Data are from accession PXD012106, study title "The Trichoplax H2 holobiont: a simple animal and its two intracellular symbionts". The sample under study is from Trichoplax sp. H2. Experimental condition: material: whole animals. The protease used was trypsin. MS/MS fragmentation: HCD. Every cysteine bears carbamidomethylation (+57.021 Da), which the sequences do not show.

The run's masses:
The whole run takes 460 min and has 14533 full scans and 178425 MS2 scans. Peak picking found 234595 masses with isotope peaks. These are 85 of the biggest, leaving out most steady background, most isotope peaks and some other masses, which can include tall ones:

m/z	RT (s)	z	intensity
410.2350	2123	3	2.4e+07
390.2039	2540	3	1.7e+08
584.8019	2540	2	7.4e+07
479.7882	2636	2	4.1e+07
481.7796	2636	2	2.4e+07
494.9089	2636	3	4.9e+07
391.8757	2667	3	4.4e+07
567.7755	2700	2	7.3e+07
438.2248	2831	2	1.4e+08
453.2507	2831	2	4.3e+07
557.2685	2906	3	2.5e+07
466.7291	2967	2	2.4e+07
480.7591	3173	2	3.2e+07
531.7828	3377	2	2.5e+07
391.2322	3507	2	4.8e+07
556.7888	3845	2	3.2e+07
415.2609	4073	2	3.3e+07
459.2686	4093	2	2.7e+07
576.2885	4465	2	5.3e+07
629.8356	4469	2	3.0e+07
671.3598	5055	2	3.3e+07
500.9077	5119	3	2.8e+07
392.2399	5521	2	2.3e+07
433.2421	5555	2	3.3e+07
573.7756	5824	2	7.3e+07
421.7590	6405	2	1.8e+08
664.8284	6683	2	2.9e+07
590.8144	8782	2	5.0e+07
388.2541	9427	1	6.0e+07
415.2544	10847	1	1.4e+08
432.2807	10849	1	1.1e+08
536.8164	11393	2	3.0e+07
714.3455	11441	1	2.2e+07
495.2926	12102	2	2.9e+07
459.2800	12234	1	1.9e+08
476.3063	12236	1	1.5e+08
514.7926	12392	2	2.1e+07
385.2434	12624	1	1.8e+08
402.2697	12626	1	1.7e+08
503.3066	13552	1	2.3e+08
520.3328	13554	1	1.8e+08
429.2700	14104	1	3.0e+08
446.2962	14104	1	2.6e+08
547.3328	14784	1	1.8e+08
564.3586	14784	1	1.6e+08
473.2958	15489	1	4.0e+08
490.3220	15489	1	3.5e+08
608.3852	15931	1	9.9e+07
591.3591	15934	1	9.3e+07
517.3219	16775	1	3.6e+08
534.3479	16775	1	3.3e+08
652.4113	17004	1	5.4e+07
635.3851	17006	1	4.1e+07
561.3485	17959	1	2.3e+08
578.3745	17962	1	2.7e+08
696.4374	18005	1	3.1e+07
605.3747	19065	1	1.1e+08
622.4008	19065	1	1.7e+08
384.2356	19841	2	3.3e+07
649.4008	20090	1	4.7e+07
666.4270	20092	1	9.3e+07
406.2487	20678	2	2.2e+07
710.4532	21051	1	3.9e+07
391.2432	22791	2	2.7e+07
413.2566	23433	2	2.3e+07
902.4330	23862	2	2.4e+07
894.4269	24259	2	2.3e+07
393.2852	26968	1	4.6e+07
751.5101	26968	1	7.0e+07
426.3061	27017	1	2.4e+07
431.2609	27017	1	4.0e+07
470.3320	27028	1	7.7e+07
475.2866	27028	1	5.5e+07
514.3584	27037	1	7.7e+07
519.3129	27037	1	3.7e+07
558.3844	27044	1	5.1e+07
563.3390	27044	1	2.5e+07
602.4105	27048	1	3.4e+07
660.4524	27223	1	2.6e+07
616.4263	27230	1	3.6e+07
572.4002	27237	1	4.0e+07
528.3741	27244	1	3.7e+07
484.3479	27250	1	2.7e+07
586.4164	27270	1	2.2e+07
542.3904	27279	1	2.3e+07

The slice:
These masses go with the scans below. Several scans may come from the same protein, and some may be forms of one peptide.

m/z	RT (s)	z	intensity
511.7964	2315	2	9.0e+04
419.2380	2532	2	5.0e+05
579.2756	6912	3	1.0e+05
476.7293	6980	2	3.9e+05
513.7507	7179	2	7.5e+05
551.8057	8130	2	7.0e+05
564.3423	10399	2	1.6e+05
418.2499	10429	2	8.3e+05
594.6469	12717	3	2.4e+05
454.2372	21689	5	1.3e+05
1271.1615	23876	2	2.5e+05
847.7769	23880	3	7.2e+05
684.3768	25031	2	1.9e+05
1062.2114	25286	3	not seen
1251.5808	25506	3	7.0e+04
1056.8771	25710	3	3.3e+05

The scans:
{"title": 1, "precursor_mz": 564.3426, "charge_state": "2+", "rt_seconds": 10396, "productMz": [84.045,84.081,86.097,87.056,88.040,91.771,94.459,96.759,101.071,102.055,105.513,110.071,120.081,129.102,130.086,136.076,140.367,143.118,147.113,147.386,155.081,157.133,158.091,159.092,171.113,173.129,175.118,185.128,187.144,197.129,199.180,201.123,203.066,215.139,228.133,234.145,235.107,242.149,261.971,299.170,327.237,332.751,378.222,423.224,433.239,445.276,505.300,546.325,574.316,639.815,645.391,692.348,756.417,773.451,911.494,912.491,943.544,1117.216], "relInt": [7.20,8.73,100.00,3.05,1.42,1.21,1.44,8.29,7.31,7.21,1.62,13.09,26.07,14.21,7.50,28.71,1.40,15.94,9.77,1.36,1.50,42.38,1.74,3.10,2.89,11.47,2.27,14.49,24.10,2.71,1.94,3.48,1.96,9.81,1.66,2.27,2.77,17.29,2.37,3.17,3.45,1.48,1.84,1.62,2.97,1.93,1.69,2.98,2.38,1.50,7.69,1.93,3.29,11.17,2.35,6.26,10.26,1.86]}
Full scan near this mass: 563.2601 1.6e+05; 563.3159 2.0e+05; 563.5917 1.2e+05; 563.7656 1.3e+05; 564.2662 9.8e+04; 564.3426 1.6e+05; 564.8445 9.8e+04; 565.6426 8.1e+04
Ranked matches: {"AIGIQVLNTAK": "99%"}
Annotated peaks:
147.11 y1
433.24 y4
546.33 y5
645.39 y6
773.45 y7
185.13 b2
242.15 b3
129.10 y1-H2O
130.09 y1-NH3
201.12 y2-NH3
756.42 y7-NH3
378.22 y7-H2O++
157.13 a2
143.12 internal IG-CO
171.11 internal IG
228.13 internal QV
299.17 internal GIQ
84.05 immonium Q-NH3
84.08 immonium K-NH3
86.10 immonium L/I
87.06 immonium N
101.07 immonium Q

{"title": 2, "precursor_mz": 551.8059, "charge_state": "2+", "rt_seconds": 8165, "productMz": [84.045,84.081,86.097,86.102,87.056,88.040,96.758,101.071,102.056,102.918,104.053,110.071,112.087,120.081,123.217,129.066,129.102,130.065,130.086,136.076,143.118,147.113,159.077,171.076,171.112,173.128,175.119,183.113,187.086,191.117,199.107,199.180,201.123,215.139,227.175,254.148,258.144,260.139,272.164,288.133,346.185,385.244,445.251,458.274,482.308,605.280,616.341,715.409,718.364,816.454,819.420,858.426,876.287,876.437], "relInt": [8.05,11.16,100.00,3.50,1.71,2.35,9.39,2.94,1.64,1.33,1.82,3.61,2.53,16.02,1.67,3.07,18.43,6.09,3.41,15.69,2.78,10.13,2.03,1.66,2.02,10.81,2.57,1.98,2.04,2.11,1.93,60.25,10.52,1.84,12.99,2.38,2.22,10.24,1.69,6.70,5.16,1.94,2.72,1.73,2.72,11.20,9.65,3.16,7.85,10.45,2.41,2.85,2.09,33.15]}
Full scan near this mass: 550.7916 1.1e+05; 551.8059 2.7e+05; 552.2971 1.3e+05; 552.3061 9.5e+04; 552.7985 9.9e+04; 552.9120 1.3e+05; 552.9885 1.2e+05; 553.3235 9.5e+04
Ranked matches: {"IIGTLCVGNR": "99%"}
Annotated peaks:
175.12 y1
346.19 y3
445.25 y4
605.28 y5
718.36 y6
819.42 y7
876.44 y8
227.18 b2
385.24 b4
858.43 y8-H2O
199.18 a2
143.12 internal IG-CO
159.08 internal GT
171.11 internal IG
215.14 internal TL
86.10 immonium L/I
87.06 immonium N
112.09 immonium R-NH3

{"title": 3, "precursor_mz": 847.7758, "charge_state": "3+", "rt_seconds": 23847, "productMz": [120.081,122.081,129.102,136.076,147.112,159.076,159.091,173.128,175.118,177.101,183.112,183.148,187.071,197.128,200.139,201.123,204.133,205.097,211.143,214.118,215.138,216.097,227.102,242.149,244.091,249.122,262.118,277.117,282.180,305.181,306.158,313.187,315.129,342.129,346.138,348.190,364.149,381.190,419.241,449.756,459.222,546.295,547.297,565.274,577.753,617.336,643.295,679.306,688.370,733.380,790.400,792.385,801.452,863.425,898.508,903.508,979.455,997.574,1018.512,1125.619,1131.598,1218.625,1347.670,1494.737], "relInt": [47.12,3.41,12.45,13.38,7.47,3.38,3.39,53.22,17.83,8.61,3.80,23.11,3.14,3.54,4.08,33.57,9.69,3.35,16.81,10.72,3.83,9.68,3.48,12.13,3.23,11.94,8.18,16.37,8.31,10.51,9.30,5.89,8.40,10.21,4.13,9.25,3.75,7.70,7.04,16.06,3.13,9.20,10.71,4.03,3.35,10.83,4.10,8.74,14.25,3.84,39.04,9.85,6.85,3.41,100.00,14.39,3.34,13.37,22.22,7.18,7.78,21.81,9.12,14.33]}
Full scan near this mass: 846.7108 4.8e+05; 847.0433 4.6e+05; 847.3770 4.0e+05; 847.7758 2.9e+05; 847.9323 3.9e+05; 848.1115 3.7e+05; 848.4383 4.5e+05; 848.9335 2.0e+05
Ranked matches: {"TNTNDLDELSSLLQVPLAAGTVNR": "90%"}
Annotated peaks:
175.12 y1
546.30 y5
617.34 y6
688.37 y7
801.45 y8
898.51 y9
449.76 y9++
997.57 y10
216.10 b2
282.18 internal PLA
313.19 internal LAAG
Apparently also in the isolation window: TVFESLDIGWQLMR, charge 2, m/z 847.93; its peaks: b2 201.12, y2 306.16, b3 348.19, y3 419.24, y4 547.30, y5 733.38, y6 790.40, y8 1018.51, y9 1131.60, y10 1218.63, y11 1347.67, y12 1494.74

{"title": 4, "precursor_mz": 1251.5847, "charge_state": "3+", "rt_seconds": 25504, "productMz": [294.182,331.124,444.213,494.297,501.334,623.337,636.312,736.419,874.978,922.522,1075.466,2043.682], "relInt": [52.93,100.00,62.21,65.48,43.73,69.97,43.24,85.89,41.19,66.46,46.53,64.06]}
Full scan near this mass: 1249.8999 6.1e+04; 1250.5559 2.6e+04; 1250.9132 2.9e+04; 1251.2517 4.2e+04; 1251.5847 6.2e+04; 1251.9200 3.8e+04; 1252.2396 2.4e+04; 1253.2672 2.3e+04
Ranked matches: {"GSDAIGAGLVVNDWCAFCGMDTTSTELSVIESIFK via the M+2 peak": "60%", "other": "40%"}
Annotated peaks:
294.18 y2
494.30 y4
623.34 y5
736.42 y6
922.52 y8
331.12 b4
444.21 b5

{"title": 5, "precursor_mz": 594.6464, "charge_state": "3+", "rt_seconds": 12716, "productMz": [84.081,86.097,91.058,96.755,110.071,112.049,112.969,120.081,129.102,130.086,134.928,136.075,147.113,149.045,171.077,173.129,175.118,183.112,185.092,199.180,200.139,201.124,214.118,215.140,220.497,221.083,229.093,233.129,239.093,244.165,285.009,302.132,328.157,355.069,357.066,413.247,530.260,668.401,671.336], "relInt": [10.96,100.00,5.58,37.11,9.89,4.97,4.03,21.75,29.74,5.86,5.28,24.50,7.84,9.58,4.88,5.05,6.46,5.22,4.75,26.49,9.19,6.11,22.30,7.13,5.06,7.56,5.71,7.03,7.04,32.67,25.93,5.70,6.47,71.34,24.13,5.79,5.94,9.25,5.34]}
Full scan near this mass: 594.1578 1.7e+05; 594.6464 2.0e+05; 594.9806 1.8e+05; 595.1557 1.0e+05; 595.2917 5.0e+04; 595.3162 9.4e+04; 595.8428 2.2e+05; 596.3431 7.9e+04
Ranked matches: {"VNNIPYEFHPIDVPK": "90%"}
Annotated peaks:
147.11 y1
244.17 y2
668.40 y6
671.34 y11++
214.12 b2
328.16 b3
129.10 y1-H2O
130.09 y1-NH3
229.09 internal NN
84.08 immonium K-NH3
86.10 immonium L/I
110.07 immonium H
120.08 immonium F
136.08 immonium Y

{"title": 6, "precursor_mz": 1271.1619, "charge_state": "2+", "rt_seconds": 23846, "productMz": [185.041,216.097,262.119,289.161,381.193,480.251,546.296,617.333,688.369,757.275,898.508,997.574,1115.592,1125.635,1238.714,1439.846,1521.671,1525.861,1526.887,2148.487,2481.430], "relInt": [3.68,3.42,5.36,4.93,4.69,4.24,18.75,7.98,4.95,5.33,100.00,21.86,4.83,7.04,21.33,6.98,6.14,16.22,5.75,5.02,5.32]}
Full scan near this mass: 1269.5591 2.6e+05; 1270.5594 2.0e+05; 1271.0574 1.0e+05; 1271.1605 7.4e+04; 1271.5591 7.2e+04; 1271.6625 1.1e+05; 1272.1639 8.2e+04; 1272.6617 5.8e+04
Same neutral mass as scan 3, at another charge and at about the same time. Recurring here: scan 3's b2, y5, y6, y7, y9 and y10.
Ranked matches: {"TNTNDLDELSSLLQVPLAAGTVNR": "90%"}
Annotated peaks:
289.16 y2
546.30 y5
617.33 y6
688.37 y7
898.51 y9
997.57 y10
1125.64 y11
1238.71 y12
1525.86 y15
216.10 b2

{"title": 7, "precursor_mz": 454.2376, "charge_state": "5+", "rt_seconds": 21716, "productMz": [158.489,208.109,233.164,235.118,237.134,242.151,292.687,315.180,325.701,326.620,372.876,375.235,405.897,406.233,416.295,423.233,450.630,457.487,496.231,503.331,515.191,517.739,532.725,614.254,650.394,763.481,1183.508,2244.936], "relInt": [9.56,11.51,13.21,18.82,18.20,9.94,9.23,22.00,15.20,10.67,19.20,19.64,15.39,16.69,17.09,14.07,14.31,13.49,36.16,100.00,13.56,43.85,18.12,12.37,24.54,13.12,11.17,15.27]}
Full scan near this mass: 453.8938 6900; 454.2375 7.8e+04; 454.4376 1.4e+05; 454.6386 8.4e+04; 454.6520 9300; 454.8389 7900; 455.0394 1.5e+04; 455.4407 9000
Ranked matches: {"QALQPHFDDVHTDIFSLRK": "90%"}
Annotated peaks:
416.30 y3
503.33 y4
650.39 y5
325.70 y5++
763.48 y6
372.88 y9+++
405.90 y10+++
423.23 b4-H2O
517.74 b9-H2O++
450.63 precursor-H2O^5
235.12 internal PH
237.13 internal VH
242.15 internal LQ
406.23 y10+++ isotope

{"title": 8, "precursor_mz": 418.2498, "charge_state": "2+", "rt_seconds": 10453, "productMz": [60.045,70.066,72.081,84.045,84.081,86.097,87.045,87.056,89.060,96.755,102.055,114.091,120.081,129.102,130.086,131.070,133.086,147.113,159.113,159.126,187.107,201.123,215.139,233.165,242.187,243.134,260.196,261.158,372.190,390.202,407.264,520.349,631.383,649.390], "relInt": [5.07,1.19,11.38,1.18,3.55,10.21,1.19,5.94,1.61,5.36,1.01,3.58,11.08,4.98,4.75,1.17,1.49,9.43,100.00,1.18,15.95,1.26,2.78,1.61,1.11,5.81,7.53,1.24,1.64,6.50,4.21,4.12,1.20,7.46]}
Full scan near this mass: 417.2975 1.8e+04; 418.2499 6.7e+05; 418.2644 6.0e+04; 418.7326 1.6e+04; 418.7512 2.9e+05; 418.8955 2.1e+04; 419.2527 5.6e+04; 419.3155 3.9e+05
Ranked matches: {"SVELFLK": "99%"}
Annotated peaks:
147.11 y1
260.20 y2
407.26 y3
520.35 y4
649.39 y5
187.11 b2
129.10 y1-H2O
130.09 y1-NH3
242.19 y2-H2O
631.38 y5-H2O
60.05 a1
159.11 a2
215.14 internal EL-CO
233.17 internal LF-CO
243.13 internal EL
261.16 internal LF
372.19 internal ELF-H2O
390.20 internal ELF
72.08 immonium V
84.05 immonium E-H2O
84.08 immonium K-NH3
86.10 immonium L/I
102.06 immonium E
120.08 immonium F

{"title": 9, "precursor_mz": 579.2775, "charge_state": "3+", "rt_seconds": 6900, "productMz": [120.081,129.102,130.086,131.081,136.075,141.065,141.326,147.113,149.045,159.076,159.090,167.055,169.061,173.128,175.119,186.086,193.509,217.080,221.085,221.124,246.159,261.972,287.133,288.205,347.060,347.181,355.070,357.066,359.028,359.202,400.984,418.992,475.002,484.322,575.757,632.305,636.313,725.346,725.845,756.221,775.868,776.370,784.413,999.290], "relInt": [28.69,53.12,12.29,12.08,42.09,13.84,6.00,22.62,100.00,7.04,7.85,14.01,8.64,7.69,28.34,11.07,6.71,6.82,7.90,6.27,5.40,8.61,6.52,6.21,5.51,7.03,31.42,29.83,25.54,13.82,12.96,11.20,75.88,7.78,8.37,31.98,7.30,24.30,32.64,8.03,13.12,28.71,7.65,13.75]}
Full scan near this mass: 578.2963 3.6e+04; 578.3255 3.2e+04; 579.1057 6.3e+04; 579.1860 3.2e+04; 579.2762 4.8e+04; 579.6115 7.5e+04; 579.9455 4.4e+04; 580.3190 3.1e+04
Ranked matches: {"ANTWLNRDEYNPSR": "99%"}
Annotated peaks:
175.12 y1
359.20 y3
636.31 y5
575.76 y9++
632.31 y10++
725.35 y11++
775.87 y12++
186.09 b2
287.13 b3
169.06 b2-NH3
136.08 immonium Y
159.09 immonium W
725.85 y11++ isotope

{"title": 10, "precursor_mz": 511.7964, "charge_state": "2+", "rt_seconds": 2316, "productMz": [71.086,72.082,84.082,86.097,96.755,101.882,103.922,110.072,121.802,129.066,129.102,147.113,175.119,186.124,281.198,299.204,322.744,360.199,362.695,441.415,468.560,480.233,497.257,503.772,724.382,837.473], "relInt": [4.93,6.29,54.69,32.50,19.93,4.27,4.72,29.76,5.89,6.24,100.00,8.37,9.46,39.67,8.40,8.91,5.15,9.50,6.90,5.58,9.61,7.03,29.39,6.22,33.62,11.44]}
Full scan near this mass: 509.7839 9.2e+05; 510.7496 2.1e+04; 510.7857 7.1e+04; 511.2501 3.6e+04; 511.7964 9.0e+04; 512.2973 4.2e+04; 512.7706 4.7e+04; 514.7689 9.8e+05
Ranked matches: {"GKINLHANR": "99%"}
Annotated peaks:
175.12 y1
360.20 y3
497.26 y4
724.38 y6
362.70 y6++
837.47 y7
186.12 b2
299.20 b3
480.23 y4-NH3
281.20 b3-H2O
84.08 immonium K-NH3
86.10 immonium L/I
110.07 immonium H

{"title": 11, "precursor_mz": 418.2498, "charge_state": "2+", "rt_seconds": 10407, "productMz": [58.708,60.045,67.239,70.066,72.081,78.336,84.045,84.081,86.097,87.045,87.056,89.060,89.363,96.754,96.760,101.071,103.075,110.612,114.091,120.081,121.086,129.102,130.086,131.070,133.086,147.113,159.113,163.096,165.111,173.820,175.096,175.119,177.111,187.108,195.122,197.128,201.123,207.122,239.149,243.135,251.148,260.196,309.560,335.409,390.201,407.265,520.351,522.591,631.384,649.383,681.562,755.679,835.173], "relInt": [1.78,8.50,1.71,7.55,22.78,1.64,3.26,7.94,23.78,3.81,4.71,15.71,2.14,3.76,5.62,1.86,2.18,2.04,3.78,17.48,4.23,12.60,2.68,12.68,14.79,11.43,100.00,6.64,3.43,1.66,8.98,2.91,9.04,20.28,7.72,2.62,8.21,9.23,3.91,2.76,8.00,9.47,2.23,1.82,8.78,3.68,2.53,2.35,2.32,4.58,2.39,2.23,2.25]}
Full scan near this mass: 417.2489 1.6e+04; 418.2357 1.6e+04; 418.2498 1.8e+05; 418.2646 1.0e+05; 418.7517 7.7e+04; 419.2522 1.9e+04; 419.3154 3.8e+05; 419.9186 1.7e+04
The same precursor as scan 8. The peaks in common include that scan's b2, y1, y2, y3 and y4.
Ranked matches: {"SVELFLK": "98%"}
Annotated peaks:
147.11 y1
260.20 y2
407.27 y3
520.35 y4
187.11 b2
129.10 y1-H2O
130.09 y1-NH3
631.38 y5-H2O
60.05 a1
159.11 a2
243.14 internal EL
390.20 internal ELF
72.08 immonium V
84.05 immonium E-H2O
84.08 immonium K-NH3
86.10 immonium L/I
120.08 immonium F

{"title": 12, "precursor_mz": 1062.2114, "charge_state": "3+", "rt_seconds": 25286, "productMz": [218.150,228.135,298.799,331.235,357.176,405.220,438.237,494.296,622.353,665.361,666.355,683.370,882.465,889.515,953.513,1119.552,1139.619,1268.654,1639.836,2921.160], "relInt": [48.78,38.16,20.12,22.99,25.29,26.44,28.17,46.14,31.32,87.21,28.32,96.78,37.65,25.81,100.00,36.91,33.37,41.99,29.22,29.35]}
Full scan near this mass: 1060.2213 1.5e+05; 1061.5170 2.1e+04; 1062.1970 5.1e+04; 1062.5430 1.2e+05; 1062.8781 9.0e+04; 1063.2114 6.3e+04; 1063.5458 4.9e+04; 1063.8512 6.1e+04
Ranked matches: {"INPTGTVPALVDDEFSLFESVAM(+15.99)IQYLAK": "90%"}
Annotated peaks:
218.15 y2
331.24 y3
494.30 y4
622.35 y5
882.47 y7
953.51 y8
1139.62 y10
1268.65 y11
228.14 b2
683.37 b7
889.52 y8-CH4SO
665.36 b7-H2O
666.36 b7-NH3
357.18 internal PTGT

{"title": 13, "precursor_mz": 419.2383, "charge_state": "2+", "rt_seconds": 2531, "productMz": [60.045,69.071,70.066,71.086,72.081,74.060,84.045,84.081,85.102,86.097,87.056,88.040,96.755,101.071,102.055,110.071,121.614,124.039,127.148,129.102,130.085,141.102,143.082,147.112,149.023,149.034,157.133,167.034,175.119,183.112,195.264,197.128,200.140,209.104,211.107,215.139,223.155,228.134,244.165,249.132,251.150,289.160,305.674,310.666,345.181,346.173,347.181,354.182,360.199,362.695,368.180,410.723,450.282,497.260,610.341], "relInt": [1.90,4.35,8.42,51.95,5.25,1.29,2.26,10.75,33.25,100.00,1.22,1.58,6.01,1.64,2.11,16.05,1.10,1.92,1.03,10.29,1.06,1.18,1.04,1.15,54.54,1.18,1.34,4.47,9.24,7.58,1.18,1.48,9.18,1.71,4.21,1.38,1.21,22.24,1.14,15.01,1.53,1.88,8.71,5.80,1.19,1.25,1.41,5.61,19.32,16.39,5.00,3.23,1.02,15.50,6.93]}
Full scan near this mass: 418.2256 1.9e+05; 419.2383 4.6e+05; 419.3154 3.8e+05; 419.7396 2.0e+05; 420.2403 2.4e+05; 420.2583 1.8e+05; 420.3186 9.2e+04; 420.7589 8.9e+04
Compared with scan 10, the neutral mass is about 185.12 Da lighter. The peaks in common include that scan's y1, y3, y4 and y6++.
Ranked matches: {"INLHANR": "99%"}
Annotated peaks:
175.12 y1
289.16 y2
360.20 y3
497.26 y4
249.13 y4++
610.34 y5
305.67 y5++
362.70 y6++
228.13 b2
354.18 y6-NH3++
211.11 b2-NH3
200.14 a2
410.72 precursor-NH3++
209.10 internal HA
223.16 internal LH-CO
251.15 internal LH
86.10 immonium L/I
87.06 immonium N
110.07 immonium H

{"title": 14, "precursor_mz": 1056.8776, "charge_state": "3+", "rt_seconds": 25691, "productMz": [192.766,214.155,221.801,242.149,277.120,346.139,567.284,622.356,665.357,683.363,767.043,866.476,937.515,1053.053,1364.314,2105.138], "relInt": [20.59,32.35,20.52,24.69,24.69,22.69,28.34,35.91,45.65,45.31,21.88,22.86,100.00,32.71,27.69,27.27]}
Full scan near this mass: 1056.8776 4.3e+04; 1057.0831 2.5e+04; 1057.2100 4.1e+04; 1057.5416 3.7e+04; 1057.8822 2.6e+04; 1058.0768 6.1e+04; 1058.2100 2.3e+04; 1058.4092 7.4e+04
Relative to scan 12, this peptide measures about 16.00 Da lighter. Recurring here: scan 12's b7 and y5. Moved by the same mass: scan 12's y7 to 866.48, y8 to 937.52.
Ranked matches: {"INPTGTVPALVDDEFSLFESVAMIQYLAK": "60%", "other": "40%"}
Annotated peaks:
622.36 y5
866.48 y7
937.52 y8
683.36 b7
567.28 b6-NH3
665.36 b7-H2O
214.16 internal IQ-CO
242.15 internal IQ
277.12 internal EF

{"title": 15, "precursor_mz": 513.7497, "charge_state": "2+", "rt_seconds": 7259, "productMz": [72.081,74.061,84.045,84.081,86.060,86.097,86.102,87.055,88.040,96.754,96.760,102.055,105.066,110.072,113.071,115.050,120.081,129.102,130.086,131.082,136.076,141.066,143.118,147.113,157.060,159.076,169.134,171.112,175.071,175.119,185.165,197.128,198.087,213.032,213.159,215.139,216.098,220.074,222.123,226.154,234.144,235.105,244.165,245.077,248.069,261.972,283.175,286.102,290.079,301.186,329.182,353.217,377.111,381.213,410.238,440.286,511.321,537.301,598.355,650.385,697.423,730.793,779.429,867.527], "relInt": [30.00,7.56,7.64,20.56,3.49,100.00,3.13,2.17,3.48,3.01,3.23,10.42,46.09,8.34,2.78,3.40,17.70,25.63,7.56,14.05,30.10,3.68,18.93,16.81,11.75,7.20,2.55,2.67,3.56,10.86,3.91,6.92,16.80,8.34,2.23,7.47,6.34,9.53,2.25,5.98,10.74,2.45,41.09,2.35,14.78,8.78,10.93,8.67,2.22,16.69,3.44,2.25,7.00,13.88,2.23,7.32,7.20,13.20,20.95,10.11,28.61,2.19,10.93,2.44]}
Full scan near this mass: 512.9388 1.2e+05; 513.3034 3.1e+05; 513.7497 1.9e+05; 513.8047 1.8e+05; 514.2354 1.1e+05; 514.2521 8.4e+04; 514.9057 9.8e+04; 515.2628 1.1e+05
Ranked matches: {"SCEIGVFSK": "99%"}
Annotated peaks:
147.11 y1
234.14 y2
381.21 y3
537.30 y5
650.39 y6
779.43 y7
248.07 b2
377.11 b3
129.10 y1-H2O
130.09 y1-NH3
220.07 a2
72.08 immonium V
84.05 immonium E-H2O
84.08 immonium K-NH3
86.10 immonium L/I
102.06 immonium E
120.08 immonium F
Apparently also in the isolation window: GTGIVSAPVPK, charge 2, m/z 513.30; its peaks: b2 159.08, b3 216.10, y2 244.17, b4 329.18, y4 440.29, y5 511.32, y6 598.36, y7 697.42, y9 867.53

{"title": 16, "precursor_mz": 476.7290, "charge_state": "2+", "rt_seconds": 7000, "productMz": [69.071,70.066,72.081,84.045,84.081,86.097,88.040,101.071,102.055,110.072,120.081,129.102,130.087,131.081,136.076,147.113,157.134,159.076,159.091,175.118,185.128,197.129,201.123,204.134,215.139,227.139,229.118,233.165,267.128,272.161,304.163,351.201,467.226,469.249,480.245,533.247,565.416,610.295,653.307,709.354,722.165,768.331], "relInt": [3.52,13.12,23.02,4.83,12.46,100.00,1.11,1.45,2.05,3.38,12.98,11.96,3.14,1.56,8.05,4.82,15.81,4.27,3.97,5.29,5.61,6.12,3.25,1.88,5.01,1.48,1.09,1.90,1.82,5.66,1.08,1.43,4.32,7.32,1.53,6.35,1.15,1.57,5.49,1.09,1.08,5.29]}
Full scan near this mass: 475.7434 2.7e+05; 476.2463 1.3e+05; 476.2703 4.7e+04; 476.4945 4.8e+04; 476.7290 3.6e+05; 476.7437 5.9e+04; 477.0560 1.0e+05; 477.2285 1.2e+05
Ranked matches: {"IADWYER": "99%"}
Annotated peaks:
175.12 y1
304.16 y2
467.23 y3
653.31 y4
768.33 y5
185.13 b2
157.13 a2
272.16 a3
84.05 immonium E-H2O
86.10 immonium L/I
88.04 immonium D
102.06 immonium E
136.08 immonium Y
159.09 immonium W

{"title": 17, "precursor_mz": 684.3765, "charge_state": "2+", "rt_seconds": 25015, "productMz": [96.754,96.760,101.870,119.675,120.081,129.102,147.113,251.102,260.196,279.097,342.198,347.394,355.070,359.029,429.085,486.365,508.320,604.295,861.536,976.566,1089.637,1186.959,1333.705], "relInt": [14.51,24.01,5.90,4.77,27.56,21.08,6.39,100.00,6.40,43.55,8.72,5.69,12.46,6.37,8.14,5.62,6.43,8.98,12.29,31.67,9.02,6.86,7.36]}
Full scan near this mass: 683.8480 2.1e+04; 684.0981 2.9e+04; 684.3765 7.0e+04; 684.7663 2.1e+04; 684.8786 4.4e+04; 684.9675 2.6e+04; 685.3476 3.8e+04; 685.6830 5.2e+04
Ranked matches: {"DYIDFLDILIK": "99%"}
Annotated peaks:
147.11 y1
260.20 y2
486.37 y4
861.54 y7
976.57 y8
1089.64 y9
279.10 b2
129.10 y1-H2O
251.10 a2
342.20 internal LDI
120.08 immonium F

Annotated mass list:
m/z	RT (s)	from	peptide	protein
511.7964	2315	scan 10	GKINLHANR	Glutathione transferase (B3S555)
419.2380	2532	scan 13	INLHANR	Glutathione transferase (B3S555)
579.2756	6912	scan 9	ANTWLNRDEYNPSR	Cytochrome P450 (B3S1D7)
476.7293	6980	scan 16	IADWYER	Glutathione transferase (B3S555)
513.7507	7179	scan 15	SCEIGVFSK	EIF6
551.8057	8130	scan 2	IIGTLCVGNR	EIF6
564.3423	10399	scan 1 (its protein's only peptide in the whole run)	AIGIQVLNTAK	Metaxin (B3RXC3) (rests on one peptide)
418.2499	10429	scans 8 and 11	SVELFLK	Glutathione transferase (B3S555)
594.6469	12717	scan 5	VNNIPYEFHPIDVPK	Glutathione transferase (B3S555)
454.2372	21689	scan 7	QALQPHFDDVHTDIFSLRK	Glutathione transferase (B3S555)
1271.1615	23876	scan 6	TNTNDLDELSSLLQVPLAAGTVNR	EIF6
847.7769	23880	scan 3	TNTNDLDELSSLLQVPLAAGTVNR	EIF6
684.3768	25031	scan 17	DYIDFLDILIK	Cytochrome P450 (B3S1D7)
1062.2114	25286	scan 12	INPTGTVPALVDDEFSLFESVAM(+15.99)IQYLAK	Glutathione transferase (B3S555)
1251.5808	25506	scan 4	GSDAIGAGLVVNDWCAFCGMDTTSTELSVIESIFK via the M+2 peak (uncertain)	EIF6, if the peptide is right
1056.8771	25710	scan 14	INPTGTVPALVDDEFSLFESVAMIQYLAK (uncertain)	Glutathione transferase (B3S555), if the peptide is right

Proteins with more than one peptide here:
- Scans 2, 3, 6 and 15: 3 peptides of Eukaryotic translation initiation factor 6 (EIF6, B3RIN6, Trichoplax adhaerens). These scans cover residues 10-18, 58-67 and 165-188 of its 243 residues. Scan 4 may belong here too.
- Scans 5, 7, 8, 10, 11, 12, 13 and 16: 7 peptides of Glutathione transferase (TRIADDRAFT_59202, B3S555, Trichoplax adhaerens). These scans cover residues 2-10, 17-38, 49-77, 193-199 and 202-220 of its 220 residues. Scan 14 may belong here too.
- Scans 9 and 17: 2 peptides of Cytochrome P450 (TRIADDRAFT_50444, B3S1D7, Trichoplax adhaerens). These scans cover residues 254-264 and 388-401 of its 477 residues.